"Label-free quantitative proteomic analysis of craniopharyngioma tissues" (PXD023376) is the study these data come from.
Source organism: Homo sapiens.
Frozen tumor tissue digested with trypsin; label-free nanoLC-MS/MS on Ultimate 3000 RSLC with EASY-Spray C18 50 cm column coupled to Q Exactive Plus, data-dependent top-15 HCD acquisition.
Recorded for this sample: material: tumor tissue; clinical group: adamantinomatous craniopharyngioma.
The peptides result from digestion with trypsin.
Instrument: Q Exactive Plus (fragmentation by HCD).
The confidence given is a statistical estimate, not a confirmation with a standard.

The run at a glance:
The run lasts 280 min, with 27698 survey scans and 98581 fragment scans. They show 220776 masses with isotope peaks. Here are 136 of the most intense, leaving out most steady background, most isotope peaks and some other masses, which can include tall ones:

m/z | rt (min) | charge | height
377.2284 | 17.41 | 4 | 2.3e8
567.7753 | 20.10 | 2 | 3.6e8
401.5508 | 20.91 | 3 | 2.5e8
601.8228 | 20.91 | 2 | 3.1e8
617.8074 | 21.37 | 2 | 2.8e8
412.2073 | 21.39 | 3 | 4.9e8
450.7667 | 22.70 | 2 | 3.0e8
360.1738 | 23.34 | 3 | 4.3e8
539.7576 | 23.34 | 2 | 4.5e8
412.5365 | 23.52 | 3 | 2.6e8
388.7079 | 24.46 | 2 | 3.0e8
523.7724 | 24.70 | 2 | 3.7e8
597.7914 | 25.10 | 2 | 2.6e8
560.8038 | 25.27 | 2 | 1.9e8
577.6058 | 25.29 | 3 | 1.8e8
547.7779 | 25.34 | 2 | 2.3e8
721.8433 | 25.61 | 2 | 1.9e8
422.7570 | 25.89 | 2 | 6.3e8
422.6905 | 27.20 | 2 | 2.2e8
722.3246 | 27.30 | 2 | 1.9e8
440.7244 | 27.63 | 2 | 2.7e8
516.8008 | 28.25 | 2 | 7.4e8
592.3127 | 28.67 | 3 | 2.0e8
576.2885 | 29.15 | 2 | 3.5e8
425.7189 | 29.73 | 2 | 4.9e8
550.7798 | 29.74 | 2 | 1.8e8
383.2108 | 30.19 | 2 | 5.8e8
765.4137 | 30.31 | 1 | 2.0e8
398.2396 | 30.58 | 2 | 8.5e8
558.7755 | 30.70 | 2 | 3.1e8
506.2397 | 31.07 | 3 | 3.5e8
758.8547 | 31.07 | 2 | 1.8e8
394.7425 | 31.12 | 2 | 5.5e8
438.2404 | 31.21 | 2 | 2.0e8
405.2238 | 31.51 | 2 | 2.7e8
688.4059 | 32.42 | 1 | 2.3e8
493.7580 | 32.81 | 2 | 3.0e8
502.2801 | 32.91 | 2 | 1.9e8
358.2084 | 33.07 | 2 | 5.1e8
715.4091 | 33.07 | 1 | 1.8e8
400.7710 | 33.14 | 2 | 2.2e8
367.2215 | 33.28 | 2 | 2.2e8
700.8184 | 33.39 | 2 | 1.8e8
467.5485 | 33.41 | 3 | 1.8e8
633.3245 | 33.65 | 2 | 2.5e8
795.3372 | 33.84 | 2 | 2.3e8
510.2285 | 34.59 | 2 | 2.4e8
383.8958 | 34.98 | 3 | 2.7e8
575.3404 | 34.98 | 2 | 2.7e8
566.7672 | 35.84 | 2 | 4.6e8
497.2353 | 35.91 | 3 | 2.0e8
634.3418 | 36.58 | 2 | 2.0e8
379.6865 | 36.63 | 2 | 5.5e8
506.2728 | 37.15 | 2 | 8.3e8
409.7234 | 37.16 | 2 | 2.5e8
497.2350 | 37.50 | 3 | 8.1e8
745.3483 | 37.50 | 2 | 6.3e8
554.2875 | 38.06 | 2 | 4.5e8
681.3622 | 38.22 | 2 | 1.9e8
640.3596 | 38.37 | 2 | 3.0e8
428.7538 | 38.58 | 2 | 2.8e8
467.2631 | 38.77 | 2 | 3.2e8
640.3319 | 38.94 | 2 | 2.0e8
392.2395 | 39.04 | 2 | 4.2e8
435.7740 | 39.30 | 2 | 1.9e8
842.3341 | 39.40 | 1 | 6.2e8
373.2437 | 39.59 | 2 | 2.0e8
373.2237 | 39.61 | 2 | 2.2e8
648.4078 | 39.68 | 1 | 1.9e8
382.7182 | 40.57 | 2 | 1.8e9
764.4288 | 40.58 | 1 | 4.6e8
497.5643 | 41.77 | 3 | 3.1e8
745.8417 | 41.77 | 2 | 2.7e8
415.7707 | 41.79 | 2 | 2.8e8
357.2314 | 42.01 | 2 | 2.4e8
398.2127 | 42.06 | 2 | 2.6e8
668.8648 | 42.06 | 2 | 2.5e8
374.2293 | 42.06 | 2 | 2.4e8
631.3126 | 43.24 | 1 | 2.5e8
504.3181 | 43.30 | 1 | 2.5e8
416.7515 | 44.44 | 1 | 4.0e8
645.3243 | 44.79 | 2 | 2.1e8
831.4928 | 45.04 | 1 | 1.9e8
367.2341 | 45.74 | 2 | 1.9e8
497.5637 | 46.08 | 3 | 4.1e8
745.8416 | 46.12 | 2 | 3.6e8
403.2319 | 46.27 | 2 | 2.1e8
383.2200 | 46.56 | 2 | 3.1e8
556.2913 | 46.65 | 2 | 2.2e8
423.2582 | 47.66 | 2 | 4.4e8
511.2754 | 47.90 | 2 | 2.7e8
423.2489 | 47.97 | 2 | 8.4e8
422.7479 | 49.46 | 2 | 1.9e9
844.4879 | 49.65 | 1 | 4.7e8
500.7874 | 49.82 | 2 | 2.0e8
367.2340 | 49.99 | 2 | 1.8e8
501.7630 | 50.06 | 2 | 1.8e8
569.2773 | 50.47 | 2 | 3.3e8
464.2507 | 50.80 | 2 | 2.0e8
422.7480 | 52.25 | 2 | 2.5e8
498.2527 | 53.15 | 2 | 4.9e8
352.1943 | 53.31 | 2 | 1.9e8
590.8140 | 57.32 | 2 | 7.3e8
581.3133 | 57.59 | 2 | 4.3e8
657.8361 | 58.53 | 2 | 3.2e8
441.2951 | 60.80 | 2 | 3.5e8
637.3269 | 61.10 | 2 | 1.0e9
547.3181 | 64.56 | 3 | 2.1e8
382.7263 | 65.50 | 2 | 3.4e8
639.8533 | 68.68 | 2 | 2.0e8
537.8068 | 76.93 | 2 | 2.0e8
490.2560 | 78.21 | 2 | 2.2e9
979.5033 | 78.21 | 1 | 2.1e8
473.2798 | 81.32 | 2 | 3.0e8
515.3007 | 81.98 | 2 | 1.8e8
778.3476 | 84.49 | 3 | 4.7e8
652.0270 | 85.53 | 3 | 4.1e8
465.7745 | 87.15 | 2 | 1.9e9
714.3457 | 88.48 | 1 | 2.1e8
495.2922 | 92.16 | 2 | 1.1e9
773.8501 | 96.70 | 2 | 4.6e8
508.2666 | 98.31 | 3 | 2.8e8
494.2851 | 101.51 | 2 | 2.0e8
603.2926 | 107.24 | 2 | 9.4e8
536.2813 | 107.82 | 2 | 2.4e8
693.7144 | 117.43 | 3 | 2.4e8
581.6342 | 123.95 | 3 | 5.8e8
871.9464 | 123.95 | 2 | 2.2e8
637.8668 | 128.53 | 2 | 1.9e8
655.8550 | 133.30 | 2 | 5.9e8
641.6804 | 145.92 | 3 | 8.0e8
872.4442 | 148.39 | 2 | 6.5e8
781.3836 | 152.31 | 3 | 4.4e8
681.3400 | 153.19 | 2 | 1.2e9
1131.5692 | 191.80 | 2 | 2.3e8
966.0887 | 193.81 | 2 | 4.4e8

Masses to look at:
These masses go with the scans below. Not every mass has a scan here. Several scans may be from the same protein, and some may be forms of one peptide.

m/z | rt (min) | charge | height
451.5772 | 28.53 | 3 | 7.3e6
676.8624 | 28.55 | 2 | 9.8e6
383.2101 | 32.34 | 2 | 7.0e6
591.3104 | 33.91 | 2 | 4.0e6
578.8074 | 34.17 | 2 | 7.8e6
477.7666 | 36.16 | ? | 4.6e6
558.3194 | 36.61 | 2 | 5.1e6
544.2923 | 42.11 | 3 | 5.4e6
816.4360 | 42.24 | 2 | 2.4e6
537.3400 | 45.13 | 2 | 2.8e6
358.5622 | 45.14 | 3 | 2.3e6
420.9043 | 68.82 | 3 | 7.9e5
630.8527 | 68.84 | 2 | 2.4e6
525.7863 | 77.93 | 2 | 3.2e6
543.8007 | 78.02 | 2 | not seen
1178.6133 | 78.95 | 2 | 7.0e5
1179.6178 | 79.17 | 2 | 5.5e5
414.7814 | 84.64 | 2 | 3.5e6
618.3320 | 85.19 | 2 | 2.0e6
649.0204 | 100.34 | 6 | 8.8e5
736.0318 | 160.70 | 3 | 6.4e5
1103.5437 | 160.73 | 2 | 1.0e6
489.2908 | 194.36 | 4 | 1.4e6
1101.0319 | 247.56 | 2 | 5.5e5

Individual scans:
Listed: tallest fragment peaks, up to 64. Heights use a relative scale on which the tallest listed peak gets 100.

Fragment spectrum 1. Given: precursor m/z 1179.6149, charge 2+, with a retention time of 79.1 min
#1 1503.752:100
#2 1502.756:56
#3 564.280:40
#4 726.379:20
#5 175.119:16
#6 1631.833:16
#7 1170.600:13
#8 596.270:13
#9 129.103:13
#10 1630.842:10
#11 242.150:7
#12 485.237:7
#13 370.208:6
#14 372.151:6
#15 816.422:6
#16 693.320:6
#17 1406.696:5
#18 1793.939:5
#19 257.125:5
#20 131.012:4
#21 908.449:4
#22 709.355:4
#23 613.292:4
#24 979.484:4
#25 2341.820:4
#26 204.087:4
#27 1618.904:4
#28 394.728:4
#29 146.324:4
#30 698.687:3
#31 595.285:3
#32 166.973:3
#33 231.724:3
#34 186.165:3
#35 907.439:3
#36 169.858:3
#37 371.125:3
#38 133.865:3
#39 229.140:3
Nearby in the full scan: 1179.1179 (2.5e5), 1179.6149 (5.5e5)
First choice: LQQENLKPQEQLTLEPYER with an M+2 precursor - 35%; LQQENLKPQ[+0.9840]EQLTLEPYER with an M+1 precursor - 35%; LQQENLKPQEQ[+0.9840]LTLEPYER with an M+1 precursor - 30%
Either deamidation, or the instrument picked a heavier isotope.
Protein: RNA 2'-O-methyltransferase FBLL1 (FBLL1, A6NHQ2)
Matched peaks (first sequence): 175.119 -> y1; 242.150 -> b2; 257.125 -> internal QQ; 370.208 -> b3; 372.151 -> internal QEN; 485.237 -> internal QENL; 564.280 -> y4; 595.285 -> b5-H2O; 596.270 -> b5-NH3; 613.292 -> b5; 693.320 -> y5; 709.355 -> b6-NH3; 726.379 -> b6; 1502.756 -> y12; 1503.752 -> y12 M+1; 1630.842 -> y13; 1631.833 -> y13 M+1

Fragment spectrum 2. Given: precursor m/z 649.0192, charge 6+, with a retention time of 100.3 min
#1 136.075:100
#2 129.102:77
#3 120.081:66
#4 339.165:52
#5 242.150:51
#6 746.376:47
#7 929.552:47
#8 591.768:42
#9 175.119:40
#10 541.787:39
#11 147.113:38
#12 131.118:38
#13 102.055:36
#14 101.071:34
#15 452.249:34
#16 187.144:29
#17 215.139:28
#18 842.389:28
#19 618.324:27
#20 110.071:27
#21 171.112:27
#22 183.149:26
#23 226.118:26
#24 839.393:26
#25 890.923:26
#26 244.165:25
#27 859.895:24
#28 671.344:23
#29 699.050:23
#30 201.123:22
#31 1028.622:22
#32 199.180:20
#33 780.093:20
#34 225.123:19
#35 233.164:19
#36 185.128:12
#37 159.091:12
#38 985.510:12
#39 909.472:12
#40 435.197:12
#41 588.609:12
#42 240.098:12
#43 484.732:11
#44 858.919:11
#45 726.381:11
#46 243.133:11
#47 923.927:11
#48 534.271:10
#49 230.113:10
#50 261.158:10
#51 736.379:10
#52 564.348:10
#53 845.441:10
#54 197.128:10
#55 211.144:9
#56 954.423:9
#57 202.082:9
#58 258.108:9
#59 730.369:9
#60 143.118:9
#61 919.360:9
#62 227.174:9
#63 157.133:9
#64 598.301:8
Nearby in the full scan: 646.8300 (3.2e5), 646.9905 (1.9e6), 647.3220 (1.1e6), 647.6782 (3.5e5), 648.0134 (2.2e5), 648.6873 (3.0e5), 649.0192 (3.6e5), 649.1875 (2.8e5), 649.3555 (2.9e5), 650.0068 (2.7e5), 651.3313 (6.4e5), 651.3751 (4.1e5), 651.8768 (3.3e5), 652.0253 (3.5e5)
First choice: LQQENLKPQEQLTLEPYERDHAVVVGVYRPLPK with an M+2 precursor - 70%; LQQEN[+0.9840]LKPQEQLTLEPYERDHAVVVGVYRPLPK with an M+1 precursor - 5%
Either deamidation, or the instrument picked a heavier isotope.
Protein: RNA 2'-O-methyltransferase FBLL1 (FBLL1, A6NHQ2), if the peptide is right
Matched peaks (first sequence): 101.071 -> Imm-Q; 102.055 -> Imm-E; 110.071 -> Imm-H; 129.102 -> y1-H2O; 136.075 -> Imm-Y; 147.113 -> y1; 225.123 -> b2-NH3; 242.150 -> b2; 244.165 -> y2; 564.348 -> y10 2+; 699.050 -> y18 3+; 726.381 -> b6; 929.552 -> y8; 1028.622 -> y9

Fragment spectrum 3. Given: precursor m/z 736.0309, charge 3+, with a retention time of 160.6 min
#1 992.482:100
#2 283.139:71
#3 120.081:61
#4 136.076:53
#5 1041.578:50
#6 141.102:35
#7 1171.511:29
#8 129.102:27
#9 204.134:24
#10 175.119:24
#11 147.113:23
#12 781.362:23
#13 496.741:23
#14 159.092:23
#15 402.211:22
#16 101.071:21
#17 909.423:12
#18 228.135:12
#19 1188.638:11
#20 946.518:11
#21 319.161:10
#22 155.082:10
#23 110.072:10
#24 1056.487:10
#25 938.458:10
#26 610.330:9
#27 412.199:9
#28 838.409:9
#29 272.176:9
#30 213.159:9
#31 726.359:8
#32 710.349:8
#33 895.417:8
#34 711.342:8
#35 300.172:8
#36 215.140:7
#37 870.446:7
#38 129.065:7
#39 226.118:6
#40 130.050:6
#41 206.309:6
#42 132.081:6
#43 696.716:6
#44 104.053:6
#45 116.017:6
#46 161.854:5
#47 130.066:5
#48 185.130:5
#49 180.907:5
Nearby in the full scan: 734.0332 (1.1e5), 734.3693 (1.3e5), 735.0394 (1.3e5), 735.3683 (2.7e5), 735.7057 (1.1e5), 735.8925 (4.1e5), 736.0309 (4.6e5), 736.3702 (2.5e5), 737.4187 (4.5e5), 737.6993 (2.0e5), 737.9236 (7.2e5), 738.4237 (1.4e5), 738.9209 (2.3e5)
First choice: GAEDALVTLNMVPGQSVYGER - 90%
Protein: RNA 2'-O-methyltransferase FBLL1 (FBLL1, A6NHQ2)
Matched peaks: 101.071 -> a2; 104.053 -> Imm-M; 129.065 -> b2; 136.076 -> Imm-Y; 175.119 -> y1; 283.139 -> internal PGQ; 496.741 -> y9 2+; 710.349 -> y6; 838.409 -> y7; 870.446 -> b9; 895.417 -> y8; 992.482 -> y9

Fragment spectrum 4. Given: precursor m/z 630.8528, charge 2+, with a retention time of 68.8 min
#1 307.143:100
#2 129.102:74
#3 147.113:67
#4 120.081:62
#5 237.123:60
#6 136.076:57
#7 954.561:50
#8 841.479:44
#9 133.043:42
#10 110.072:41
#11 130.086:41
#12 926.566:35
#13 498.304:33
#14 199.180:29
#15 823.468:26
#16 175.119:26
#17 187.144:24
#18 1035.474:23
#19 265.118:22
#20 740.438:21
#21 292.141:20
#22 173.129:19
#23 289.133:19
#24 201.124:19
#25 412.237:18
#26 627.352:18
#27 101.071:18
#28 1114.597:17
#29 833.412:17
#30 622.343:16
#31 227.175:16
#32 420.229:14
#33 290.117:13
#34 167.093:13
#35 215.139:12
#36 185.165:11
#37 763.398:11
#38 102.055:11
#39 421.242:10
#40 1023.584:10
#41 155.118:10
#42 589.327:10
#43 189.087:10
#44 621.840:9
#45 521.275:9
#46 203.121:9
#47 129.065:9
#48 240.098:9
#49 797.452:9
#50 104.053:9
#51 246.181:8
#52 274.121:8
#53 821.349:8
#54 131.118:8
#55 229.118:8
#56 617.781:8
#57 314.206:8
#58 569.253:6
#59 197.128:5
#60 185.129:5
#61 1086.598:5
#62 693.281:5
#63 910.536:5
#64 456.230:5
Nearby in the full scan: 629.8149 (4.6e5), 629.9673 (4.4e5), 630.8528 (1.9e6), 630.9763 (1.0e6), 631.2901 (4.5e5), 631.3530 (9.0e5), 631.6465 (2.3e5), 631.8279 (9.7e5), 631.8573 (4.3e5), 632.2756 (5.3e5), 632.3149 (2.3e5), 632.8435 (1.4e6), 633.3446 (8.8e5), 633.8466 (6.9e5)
First choice: RILDELTLC[+57.0215]K - 99%
Protein: Keratin, type I cuticular Ha1 (KRT31, Q15323) (or a close relative)
Matched peaks: 102.055 -> Imm-E; 129.102 -> y1-H2O; 130.086 -> y1-NH3; 133.043 -> Imm-C(cam); 147.113 -> y1; 289.133 -> y2-H2O; 290.117 -> y2-NH3; 307.143 -> y2; 412.237 -> b7-H2O 2+; 420.229 -> y3; 421.242 -> b7 2+; 498.304 -> b4; 521.275 -> y4; 621.840 -> precursor-H2O 2+; 622.343 -> precursor-NH3 2+; 627.352 -> b5; 740.438 -> b6; 763.398 -> y6; 823.468 -> b7-H2O; 841.479 -> b7; 926.566 -> a8; 954.561 -> b8; 1086.598 -> y9-H2O; 1114.597 -> b9

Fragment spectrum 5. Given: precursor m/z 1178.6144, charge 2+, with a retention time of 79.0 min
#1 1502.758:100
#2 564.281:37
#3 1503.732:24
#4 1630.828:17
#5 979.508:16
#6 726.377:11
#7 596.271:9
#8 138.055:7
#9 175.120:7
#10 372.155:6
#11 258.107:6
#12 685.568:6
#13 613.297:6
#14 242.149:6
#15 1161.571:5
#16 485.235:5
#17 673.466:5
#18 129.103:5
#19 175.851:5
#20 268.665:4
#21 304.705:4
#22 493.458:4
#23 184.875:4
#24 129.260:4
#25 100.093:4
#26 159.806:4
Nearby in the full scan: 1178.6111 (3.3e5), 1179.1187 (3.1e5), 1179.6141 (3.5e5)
First choice: LQQENLKPQEQLTLEPYER - 90%
Protein: RNA 2'-O-methyltransferase FBLL1 (FBLL1, A6NHQ2)
Matched peaks: 175.120 -> y1; 242.149 -> b2; 258.107 -> internal QE; 372.155 -> internal QEN; 485.235 -> internal QENL; 564.281 -> y4; 596.271 -> b5-NH3; 613.297 -> b5; 726.377 -> b6; 1502.758 -> y12; 1630.828 -> y13

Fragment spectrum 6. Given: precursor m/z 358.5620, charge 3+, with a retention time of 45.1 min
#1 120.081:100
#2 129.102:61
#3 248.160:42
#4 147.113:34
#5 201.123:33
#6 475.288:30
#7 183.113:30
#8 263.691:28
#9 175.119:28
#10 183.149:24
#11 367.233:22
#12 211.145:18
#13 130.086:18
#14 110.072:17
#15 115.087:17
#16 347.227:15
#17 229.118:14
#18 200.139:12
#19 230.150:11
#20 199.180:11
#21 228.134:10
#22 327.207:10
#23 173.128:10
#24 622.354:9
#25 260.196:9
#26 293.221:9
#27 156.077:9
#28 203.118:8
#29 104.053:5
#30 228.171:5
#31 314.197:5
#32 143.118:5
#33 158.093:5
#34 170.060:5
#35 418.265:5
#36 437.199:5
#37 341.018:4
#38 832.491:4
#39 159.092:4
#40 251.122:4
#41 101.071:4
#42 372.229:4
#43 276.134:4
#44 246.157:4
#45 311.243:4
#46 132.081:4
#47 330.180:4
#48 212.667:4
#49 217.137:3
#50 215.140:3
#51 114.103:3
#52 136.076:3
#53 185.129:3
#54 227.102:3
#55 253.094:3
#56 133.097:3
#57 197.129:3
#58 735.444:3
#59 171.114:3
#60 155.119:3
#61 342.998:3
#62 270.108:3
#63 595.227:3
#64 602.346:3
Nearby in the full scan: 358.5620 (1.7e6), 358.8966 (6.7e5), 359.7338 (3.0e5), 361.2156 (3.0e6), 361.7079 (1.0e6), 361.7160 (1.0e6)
First choice: IKPLFGAVTK - 99%
Protein: Fibrillin-1 (FBN1, P35555)
Matched peaks: 120.081 -> Imm-F; 129.102 -> y1-H2O; 130.086 -> y1-NH3; 147.113 -> y1; 201.123 -> y4-NH3 2+; 228.134 -> internal GAV; 230.150 -> y2-H2O; 248.160 -> y2; 276.134 -> internal FGA; 311.243 -> a3; 347.227 -> y3; 418.265 -> y4; 475.288 -> y5; 622.354 -> y6; 735.444 -> y7; 832.491 -> y8

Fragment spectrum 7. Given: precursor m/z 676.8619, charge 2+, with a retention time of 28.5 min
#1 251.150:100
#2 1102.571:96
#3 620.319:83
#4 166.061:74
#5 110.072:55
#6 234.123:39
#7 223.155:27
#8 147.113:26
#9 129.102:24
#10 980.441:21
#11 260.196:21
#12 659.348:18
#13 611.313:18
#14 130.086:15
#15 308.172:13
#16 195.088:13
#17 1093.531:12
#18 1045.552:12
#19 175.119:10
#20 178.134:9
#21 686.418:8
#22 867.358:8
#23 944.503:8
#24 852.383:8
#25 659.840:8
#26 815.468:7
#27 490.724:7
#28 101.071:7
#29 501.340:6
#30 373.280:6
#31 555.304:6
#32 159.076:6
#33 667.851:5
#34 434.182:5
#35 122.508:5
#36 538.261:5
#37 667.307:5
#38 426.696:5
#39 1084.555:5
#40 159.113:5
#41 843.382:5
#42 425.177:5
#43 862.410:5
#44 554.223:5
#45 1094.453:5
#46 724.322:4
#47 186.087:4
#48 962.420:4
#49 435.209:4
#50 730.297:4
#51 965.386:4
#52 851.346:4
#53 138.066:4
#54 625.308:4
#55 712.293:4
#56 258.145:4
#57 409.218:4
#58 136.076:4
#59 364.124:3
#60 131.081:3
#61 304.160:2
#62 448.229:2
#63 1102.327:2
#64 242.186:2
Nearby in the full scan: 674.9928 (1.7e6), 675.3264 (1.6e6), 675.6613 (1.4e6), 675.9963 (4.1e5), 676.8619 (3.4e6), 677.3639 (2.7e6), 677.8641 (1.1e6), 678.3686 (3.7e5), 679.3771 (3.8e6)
First choice: IHGTEEGQQILK - 99%
Protein: Nuclear mitotic apparatus protein 1 (NUMA1, Q14980)
Matched peaks: 101.071 -> Imm-Q; 110.072 -> Imm-H; 129.102 -> y1-H2O; 130.086 -> y1-NH3; 147.113 -> y1; 186.087 -> internal GQ; 195.088 -> internal HG; 223.155 -> a2; 242.186 -> y2-H2O; 251.150 -> b2; 260.196 -> y2; 308.172 -> b3; 373.280 -> y3; 409.218 -> b4; 425.177 -> internal HGTE; 426.696 -> b8 2+; 490.724 -> b9 2+; 501.340 -> y4; 538.261 -> b5; 611.313 -> y11-H2O 2+; 620.319 -> y11 2+; 667.307 -> b6; 667.851 -> precursor-H2O 2+; 686.418 -> y6; 724.322 -> b7; 815.468 -> y7; 852.383 -> b8; 944.503 -> y8; 980.441 -> b9; 1045.552 -> y9; 1084.555 -> y10-H2O; 1093.531 -> b10; 1102.571 -> y10
Apparently also in the isolation window: SAVENC[+57.0215]QDSWR (2+), giving 159.076 -> b2; 175.119 -> y1; 258.145 -> b3; 448.229 -> y3; 851.346 -> y6; 965.386 -> y7

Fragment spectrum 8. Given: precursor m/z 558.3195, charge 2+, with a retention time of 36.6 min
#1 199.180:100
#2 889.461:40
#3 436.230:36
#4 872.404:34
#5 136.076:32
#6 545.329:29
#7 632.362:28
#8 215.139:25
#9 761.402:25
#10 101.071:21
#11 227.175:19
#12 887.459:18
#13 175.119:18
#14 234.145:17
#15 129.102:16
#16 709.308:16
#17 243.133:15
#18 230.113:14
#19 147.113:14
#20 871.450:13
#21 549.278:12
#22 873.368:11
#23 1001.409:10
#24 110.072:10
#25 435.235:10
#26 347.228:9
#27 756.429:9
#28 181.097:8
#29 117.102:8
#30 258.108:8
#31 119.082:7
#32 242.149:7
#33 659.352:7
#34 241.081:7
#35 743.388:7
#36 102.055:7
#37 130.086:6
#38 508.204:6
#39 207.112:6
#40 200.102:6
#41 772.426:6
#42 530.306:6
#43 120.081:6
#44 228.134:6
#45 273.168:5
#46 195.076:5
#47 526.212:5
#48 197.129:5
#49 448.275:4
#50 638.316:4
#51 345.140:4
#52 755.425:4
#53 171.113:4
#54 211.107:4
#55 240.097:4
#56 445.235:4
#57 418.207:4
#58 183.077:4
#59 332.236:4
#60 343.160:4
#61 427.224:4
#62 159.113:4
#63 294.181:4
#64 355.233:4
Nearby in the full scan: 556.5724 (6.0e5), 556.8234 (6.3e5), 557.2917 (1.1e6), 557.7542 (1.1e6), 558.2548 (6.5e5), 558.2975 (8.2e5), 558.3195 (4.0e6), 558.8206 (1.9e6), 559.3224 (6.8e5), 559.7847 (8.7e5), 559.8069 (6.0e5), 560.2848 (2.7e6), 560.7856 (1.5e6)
First choice: LIQESPTLSK - 99%
Protein: Lysophospholipid acyltransferase 5 (LPCAT3, Q6P1A2)
Matched peaks: 101.071 -> Imm-Q; 102.055 -> Imm-E; 129.102 -> y1-H2O; 130.086 -> y1-NH3; 147.113 -> y1; 197.129 -> internal TL-H2O; 199.180 -> a2; 215.139 -> internal TL; 227.175 -> b2; 230.113 -> internal QE-CO; 234.145 -> y2; 240.097 -> internal QE-H2O; 242.149 -> internal IQ; 258.108 -> internal QE; 273.168 -> y5 2+; 345.140 -> internal QES; 347.228 -> y3; 355.233 -> b3; 436.230 -> y8-H2O 2+; 445.235 -> y8 2+; 448.275 -> y4; 545.329 -> y5; 632.362 -> y6; 743.388 -> y7-H2O; 761.402 -> y7; 871.450 -> y8-H2O; 889.461 -> y8
Apparently also in the isolation window: LEYC[+57.0215]NPYR (2+), giving 175.119 -> y1; 243.133 -> b2; 435.235 -> y3; 549.278 -> y4; 709.308 -> y5; 1001.409 -> y7

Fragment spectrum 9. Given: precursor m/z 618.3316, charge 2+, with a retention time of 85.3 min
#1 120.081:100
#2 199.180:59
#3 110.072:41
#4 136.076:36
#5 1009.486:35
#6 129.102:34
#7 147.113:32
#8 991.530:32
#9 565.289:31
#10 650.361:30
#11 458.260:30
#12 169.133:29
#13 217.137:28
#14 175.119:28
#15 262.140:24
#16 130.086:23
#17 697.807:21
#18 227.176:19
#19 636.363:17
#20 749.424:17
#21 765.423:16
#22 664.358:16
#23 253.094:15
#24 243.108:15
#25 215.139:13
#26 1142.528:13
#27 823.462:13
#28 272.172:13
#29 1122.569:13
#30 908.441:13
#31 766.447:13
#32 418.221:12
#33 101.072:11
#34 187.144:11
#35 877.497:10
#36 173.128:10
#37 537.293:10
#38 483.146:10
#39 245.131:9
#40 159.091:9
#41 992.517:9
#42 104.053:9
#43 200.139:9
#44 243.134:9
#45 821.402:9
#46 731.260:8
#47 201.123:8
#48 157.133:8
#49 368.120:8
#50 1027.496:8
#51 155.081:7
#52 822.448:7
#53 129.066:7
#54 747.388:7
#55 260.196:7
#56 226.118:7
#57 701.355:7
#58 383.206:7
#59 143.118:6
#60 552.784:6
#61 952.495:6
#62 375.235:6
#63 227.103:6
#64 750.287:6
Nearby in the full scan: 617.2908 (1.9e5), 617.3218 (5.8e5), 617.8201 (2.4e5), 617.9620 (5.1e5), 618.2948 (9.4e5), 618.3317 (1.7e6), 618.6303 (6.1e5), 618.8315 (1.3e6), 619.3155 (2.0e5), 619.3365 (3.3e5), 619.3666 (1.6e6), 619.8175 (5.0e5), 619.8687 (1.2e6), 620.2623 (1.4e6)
First choice: IMNQVFQSLR - 99%
Protein: FK506-binding protein 15 (FKBP15, Q5T1M5)
Matched peaks: 101.072 -> Imm-Q; 104.053 -> Imm-M; 120.081 -> Imm-F; 175.119 -> y1; 217.137 -> a2; 245.131 -> b2; 375.235 -> y3; 552.784 -> y9-H2O 2+; 650.361 -> y5; 749.424 -> y6; 991.530 -> y8; 1122.569 -> y9

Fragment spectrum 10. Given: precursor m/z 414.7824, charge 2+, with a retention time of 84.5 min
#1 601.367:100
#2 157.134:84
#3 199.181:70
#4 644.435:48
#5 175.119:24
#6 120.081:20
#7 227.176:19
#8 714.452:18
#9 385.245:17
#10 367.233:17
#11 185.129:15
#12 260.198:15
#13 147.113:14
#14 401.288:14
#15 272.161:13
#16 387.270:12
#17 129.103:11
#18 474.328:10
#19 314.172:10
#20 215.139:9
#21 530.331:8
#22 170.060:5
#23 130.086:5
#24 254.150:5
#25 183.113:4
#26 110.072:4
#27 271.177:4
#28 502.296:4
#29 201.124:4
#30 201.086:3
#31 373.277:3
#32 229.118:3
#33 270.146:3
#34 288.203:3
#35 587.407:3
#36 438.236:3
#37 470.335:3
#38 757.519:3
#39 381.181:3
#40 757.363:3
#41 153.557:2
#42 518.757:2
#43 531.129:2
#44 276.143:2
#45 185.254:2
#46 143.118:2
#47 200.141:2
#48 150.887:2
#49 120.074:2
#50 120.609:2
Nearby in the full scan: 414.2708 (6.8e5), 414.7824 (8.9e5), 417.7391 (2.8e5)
First choice: ALGITLIK - 99%
Protein: Glycerol-3-phosphate dehydrogenase 1-like protein (GPD1L, Q8N335)
Matched peaks: 129.103 -> y1-H2O; 130.086 -> y1-NH3; 147.113 -> y1; 157.134 -> a2; 185.129 -> b2; 254.150 -> internal GIT-H2O; 260.198 -> y2; 272.161 -> internal GIT; 373.277 -> y3; 385.245 -> internal LGIT; 474.328 -> y4; 587.407 -> y5; 644.435 -> y6; 757.519 -> y7

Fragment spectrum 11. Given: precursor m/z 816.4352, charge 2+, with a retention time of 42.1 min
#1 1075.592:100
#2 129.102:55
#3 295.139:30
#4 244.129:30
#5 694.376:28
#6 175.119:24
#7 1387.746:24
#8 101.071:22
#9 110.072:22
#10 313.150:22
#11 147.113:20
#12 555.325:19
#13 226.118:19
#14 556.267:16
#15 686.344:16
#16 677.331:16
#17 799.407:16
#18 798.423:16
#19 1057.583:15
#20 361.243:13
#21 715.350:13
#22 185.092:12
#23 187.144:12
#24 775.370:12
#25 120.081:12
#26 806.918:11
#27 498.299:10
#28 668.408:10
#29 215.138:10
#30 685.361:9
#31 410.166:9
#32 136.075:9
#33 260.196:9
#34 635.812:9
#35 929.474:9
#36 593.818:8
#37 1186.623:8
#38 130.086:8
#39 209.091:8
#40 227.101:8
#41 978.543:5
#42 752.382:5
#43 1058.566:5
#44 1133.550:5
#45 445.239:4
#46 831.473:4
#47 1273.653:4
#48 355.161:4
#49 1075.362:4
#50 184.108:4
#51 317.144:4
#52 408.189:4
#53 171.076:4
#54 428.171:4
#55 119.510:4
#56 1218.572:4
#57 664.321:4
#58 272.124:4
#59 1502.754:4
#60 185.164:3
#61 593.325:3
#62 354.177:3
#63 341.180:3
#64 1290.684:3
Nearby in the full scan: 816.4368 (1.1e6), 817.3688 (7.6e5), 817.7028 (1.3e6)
First choice: KDPSQPFYLGHTIK with an M+1 precursor - 99%
Protein: C1GALT1-specific chaperone 1 (C1GALT1C1, Q96EU7)
Matched peaks: 101.071 -> Imm-Q; 110.072 -> Imm-H; 120.081 -> Imm-F; 129.102 -> y1-H2O; 130.086 -> y1-NH3; 136.075 -> Imm-Y; 147.113 -> y1; 185.092 -> internal PS; 187.144 -> internal TI-CO; 215.138 -> internal TI; 226.118 -> b2-H2O; 227.101 -> b2-NH3; 244.129 -> b2; 260.196 -> y2; 295.139 -> internal PSQ-H2O; 313.150 -> internal PSQ; 341.180 -> b3; 361.243 -> y3; 408.189 -> internal PFY; 498.299 -> y4; 555.325 -> y5; 556.267 -> b5; 593.325 -> y10-H2O 2+; 593.818 -> y10-NH3 2+; 635.812 -> b11 2+; 668.408 -> y6; 677.331 -> b12-H2O 2+; 685.361 -> y12-H2O 2+; 686.344 -> b12 2+; 694.376 -> y12 2+; 715.350 -> internal PFYLGH; 806.918 -> precursor-H2O 2+; 831.473 -> y7; 978.543 -> y8; 1057.583 -> y9-H2O; 1058.566 -> y9-NH3; 1075.592 -> y9; 1133.550 -> b10; 1186.623 -> y10-NH3; 1273.653 -> y11-NH3; 1290.684 -> y11; 1387.746 -> y12; 1502.754 -> y13

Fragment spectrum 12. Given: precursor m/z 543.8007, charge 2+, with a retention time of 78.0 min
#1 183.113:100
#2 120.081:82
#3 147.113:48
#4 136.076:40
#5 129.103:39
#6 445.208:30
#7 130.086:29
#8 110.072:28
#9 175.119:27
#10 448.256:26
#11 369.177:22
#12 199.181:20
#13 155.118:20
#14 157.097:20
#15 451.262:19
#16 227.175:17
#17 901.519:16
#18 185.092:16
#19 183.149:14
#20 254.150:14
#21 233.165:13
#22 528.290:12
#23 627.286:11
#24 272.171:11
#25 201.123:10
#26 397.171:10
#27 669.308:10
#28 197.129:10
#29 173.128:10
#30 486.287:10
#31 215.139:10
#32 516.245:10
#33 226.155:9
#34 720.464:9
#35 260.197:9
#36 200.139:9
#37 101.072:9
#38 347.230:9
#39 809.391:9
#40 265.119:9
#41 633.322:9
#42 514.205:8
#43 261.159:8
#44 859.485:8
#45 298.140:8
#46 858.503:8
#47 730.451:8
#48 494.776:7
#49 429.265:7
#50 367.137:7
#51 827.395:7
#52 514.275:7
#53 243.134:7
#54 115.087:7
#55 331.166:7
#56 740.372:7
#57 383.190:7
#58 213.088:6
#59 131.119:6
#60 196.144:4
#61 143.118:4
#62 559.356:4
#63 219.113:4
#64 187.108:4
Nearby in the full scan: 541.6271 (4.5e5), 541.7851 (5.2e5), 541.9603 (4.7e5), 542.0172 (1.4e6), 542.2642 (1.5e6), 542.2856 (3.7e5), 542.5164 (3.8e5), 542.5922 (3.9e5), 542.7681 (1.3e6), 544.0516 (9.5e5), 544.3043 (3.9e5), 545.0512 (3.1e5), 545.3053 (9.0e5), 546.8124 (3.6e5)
First choice: N[+0.9840]GGHFLISIK - 99%
Protein: RNA 2'-O-methyltransferase FBLL1 (FBLL1, A6NHQ2)
Matched peaks: 110.072 -> Imm-H; 120.081 -> Imm-F; 129.103 -> y1-H2O; 130.086 -> y1-NH3; 147.113 -> y1; 260.197 -> y2; 347.230 -> y3; 367.137 -> b4; 429.265 -> y7 2+; 486.287 -> y9 2+; 514.205 -> b5; 627.286 -> b6; 720.464 -> y6; 740.372 -> b7; 809.391 -> b8-H2O; 827.395 -> b8

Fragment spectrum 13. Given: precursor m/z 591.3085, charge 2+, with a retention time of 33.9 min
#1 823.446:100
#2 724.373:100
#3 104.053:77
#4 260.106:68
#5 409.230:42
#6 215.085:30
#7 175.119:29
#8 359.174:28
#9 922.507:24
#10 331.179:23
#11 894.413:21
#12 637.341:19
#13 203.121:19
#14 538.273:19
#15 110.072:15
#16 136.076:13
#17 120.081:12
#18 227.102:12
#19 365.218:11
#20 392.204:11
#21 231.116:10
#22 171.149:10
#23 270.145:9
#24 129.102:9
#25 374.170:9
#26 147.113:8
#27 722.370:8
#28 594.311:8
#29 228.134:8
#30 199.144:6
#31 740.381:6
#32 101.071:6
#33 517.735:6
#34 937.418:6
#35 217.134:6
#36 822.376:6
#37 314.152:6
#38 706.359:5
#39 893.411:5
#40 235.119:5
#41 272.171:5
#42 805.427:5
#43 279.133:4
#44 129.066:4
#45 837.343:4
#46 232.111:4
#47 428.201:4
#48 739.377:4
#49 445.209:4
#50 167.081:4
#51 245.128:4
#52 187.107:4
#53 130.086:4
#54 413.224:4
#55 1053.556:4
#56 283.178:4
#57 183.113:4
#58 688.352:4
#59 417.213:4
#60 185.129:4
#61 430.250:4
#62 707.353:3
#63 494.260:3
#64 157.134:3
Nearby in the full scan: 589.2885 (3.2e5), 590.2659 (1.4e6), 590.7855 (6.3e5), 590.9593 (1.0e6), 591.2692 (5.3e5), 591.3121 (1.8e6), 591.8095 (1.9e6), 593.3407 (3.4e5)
First choice: GAMVVSVEPHR - 99%
Protein: RNA 2'-O-methyltransferase FBLL1 (FBLL1, A6NHQ2)
Matched peaks: 101.071 -> a2; 104.053 -> Imm-M; 110.072 -> Imm-H; 129.066 -> b2; 171.149 -> internal VV-CO; 175.119 -> y1; 187.107 -> internal VS; 199.144 -> internal VV; 203.121 -> internal MV-CO; 227.102 -> internal EP; 231.116 -> internal MV; 232.111 -> a3; 235.119 -> internal PH; 260.106 -> b3; 331.179 -> a4; 359.174 -> b4; 392.204 -> y3-NH3; 409.230 -> y3; 538.273 -> y4; 637.341 -> y5; 706.359 -> y6-H2O; 707.353 -> y6-NH3; 724.373 -> y6; 805.427 -> y7-H2O; 823.446 -> y7; 922.507 -> y8; 1053.556 -> y9

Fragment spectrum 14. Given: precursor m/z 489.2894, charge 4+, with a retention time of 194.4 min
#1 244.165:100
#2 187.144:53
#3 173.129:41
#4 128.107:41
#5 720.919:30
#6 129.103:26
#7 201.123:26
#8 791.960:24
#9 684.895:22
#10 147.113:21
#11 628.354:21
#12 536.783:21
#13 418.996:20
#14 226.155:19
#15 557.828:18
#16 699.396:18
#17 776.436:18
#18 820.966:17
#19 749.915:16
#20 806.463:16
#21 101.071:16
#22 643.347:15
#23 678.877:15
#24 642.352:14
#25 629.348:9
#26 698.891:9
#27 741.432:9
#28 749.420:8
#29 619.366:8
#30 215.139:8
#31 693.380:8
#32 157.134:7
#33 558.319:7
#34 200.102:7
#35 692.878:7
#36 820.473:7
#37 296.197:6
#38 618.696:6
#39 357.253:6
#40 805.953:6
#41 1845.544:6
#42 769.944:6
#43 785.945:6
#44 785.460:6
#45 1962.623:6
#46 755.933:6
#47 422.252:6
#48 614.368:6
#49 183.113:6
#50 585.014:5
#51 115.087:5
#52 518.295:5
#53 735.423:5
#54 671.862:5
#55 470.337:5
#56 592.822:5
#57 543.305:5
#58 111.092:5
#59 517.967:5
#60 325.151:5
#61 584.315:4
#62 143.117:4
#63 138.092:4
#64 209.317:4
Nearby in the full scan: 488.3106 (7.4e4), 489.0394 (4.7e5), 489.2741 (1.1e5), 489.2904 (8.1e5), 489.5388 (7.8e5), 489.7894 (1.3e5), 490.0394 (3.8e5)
First choice: KALGITLIKGIDEGPEGLK with an M+2 precursor - 90%
Protein: Glycerol-3-phosphate dehydrogenase 1-like protein (GPD1L, Q8N335)
Matched peaks: 129.103 -> y1-H2O; 147.113 -> y1; 183.113 -> b2-NH3; 296.197 -> b3-NH3; 585.014 -> y17 3+; 628.354 -> y12 2+; 684.895 -> y13 2+; 735.423 -> y14 2+; 791.960 -> y15 2+; 820.473 -> y16 2+

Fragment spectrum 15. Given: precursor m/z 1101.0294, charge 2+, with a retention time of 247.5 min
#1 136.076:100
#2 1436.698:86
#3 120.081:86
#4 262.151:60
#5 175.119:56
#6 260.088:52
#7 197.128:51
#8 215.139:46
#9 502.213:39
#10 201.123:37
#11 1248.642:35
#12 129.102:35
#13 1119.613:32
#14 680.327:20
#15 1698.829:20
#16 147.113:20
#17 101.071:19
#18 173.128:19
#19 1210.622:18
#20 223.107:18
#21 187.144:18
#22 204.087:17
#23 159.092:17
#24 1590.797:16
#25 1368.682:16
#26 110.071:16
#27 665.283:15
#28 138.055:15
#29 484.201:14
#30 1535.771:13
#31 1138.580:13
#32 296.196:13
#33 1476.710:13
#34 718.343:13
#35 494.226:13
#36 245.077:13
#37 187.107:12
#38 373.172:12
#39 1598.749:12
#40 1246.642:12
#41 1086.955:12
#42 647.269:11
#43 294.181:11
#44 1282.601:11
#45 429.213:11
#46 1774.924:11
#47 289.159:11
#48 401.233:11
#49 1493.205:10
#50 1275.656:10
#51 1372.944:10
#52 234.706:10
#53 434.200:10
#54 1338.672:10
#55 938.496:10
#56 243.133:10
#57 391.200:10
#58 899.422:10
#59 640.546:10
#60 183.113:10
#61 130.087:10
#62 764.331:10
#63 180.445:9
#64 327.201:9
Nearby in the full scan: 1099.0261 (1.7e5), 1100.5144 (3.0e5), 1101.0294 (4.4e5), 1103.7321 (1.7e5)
First choice: SGDLEYVGMEGGIVLSVESMK with an M+1 precursor - 99%
Protein: C1GALT1-specific chaperone 1 (C1GALT1C1, Q96EU7)
Matched peaks: 129.102 -> y1-H2O; 130.087 -> y1-NH3; 136.076 -> Imm-Y; 147.113 -> y1; 260.088 -> b3; 327.201 -> internal GGIV; 373.172 -> b4; 484.201 -> b5-H2O; 494.226 -> y4; 502.213 -> b5; 647.269 -> b6-H2O; 665.283 -> b6; 680.327 -> y6; 764.331 -> b7; 1119.613 -> y11; 1248.642 -> y12; 1436.698 -> y14; 1535.771 -> y15; 1698.829 -> y16

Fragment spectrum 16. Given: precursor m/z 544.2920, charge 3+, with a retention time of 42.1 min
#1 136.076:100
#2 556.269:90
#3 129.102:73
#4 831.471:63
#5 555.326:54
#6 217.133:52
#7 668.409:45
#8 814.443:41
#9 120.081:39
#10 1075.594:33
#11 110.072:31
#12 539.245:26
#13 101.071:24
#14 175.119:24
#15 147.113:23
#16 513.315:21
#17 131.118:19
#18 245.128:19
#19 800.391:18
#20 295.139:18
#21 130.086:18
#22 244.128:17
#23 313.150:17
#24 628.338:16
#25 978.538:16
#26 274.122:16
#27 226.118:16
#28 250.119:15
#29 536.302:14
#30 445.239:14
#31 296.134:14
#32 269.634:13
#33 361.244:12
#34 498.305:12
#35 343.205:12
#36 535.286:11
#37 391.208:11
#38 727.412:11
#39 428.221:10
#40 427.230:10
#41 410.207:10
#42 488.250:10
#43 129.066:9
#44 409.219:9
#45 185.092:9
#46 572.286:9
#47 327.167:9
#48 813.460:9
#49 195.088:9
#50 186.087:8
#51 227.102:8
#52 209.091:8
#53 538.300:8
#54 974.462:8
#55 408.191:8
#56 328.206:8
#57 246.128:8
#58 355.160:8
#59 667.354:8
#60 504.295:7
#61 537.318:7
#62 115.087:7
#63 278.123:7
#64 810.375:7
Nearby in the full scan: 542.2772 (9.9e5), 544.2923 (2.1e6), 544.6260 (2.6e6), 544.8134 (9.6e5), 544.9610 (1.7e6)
First choice: KDPSQPFYLGHTIK - 99%
Protein: C1GALT1-specific chaperone 1 (C1GALT1C1, Q96EU7)
Matched peaks: 101.071 -> Imm-Q; 110.072 -> Imm-H; 120.081 -> Imm-F; 129.102 -> y1-H2O; 130.086 -> y1-NH3; 136.076 -> Imm-Y; 147.113 -> y1; 185.092 -> internal PS; 195.088 -> internal GH; 217.133 -> internal PF-CO; 226.118 -> b2-H2O; 227.102 -> b2-NH3; 244.128 -> b2; 245.128 -> internal PF; 269.634 -> b5-H2O 2+; 278.123 -> internal GHT-H2O; 295.139 -> internal PSQ-H2O; 296.134 -> internal GHT; 313.150 -> internal PSQ; 327.167 -> b6 2+; 361.244 -> y3; 408.191 -> internal PFY; 409.219 -> internal LGHT; 410.207 -> b4-H2O; 498.305 -> y4; 537.318 -> y5-H2O; 538.300 -> y9 2+; 539.245 -> b5-NH3; 555.326 -> y5; 556.269 -> b5; 668.409 -> y6; 800.391 -> b7; 813.460 -> y7-H2O; 814.443 -> y7-NH3; 831.471 -> y7; 978.538 -> y8; 1075.594 -> y9

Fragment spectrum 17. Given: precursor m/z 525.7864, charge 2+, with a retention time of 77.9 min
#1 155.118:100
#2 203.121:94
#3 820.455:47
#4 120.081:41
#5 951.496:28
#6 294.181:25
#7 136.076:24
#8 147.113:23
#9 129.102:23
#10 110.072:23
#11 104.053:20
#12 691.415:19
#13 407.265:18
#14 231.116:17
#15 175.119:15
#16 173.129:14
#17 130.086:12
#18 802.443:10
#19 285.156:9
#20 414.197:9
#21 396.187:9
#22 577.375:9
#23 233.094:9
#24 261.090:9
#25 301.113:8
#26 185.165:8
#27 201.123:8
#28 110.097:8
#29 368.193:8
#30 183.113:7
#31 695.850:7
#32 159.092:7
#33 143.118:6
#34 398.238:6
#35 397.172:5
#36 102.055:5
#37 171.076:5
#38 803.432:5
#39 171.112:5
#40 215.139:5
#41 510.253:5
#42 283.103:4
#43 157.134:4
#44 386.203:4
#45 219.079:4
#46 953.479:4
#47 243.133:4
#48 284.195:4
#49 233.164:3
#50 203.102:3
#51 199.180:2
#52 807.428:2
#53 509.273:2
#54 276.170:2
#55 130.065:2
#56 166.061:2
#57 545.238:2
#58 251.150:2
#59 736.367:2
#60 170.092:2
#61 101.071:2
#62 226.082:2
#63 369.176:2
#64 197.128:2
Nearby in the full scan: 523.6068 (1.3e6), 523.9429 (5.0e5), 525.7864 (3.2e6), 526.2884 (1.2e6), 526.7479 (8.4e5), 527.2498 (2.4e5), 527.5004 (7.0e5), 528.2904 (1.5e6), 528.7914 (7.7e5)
First choice: VMENGLLFK - 99%
Protein: Glycerol-3-phosphate dehydrogenase 1-like protein (GPD1L, Q8N335)
Matched peaks: 102.055 -> Imm-E; 104.053 -> Imm-M; 120.081 -> Imm-F; 129.102 -> y1-H2O; 130.086 -> y1-NH3; 143.118 -> internal GL-CO; 147.113 -> y1; 171.112 -> internal GL; 203.121 -> a2; 231.116 -> b2; 233.094 -> internal ME-CO; 261.090 -> internal ME; 276.170 -> y2-H2O; 283.103 -> internal ENG-H2O; 284.195 -> internal GLL; 285.156 -> internal NGL; 294.181 -> y2; 301.113 -> internal ENG; 398.238 -> internal NGLL; 407.265 -> y3; 414.197 -> internal ENGL; 577.375 -> y5; 691.415 -> y6; 802.443 -> y7-H2O; 803.432 -> y7-NH3; 820.455 -> y7; 951.496 -> y8

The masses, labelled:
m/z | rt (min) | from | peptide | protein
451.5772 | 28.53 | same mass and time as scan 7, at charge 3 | IHGTEEGQQILK | NUMA1
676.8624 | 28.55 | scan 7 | IHGTEEGQQILK | NUMA1
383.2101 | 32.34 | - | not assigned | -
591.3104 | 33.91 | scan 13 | GAMVVSVEPHR | FBLL1
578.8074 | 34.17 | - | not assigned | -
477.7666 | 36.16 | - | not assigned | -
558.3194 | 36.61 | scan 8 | LIQESPTLSK | LPCAT3
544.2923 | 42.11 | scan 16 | KDPSQPFYLGHTIK | C1GALT1C1
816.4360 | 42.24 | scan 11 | KDPSQPFYLGHTIK with an M+1 precursor | C1GALT1C1
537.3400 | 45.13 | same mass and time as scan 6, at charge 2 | IKPLFGAVTK | FBN1
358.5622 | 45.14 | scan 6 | IKPLFGAVTK | FBN1
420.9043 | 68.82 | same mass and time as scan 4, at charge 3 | RILDELTLC[+57.0215]K | KRT31 (or a close relative)
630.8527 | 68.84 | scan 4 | RILDELTLC[+57.0215]K | KRT31 (or a close relative)
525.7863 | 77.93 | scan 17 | VMENGLLFK | GPD1L
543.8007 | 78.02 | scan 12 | N[+0.9840]GGHFLISIK | FBLL1
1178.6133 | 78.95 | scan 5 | LQQENLKPQEQLTLEPYER | FBLL1
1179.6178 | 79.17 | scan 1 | LQQENLKPQEQLTLEPYER with an M+2 precursor (uncertain) | FBLL1
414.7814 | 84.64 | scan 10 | ALGITLIK | GPD1L
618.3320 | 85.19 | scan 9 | IMNQVFQSLR | FKBP15
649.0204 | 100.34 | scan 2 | LQQENLKPQEQLTLEPYERDHAVVVGVYRPLPK with an M+2 precursor (uncertain) | FBLL1, if the peptide is right
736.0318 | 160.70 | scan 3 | GAEDALVTLNMVPGQSVYGER | FBLL1
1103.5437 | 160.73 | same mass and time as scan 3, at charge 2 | GAEDALVTLNMVPGQSVYGER | FBLL1
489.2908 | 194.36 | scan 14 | KALGITLIKGIDEGPEGLK with an M+2 precursor | GPD1L
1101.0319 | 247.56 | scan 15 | SGDLEYVGMEGGIVLSVESMK with an M+1 precursor | C1GALT1C1

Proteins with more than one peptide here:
- Scans 1, 3, 5, 12 and 13: 4 peptides of RNA 2'-O-methyltransferase FBLL1 (FBLL1, A6NHQ2). These scans cover residues 94-104, 113-133, 268-277 and 298-316 of its 334 residues. Scan 2 may belong here too.
- Scans 10, 14 and 17: 3 peptides of Glycerol-3-phosphate dehydrogenase 1-like protein (GPD1L, Q8N335). These scans cover residues 114-132 and 172-180 of its 351 residues.
- Scans 11, 15 and 16: 2 peptides of C1GALT1-specific chaperone 1 (C1GALT1C1, Q96EU7). These scans cover residues 161-195 of its 318 residues.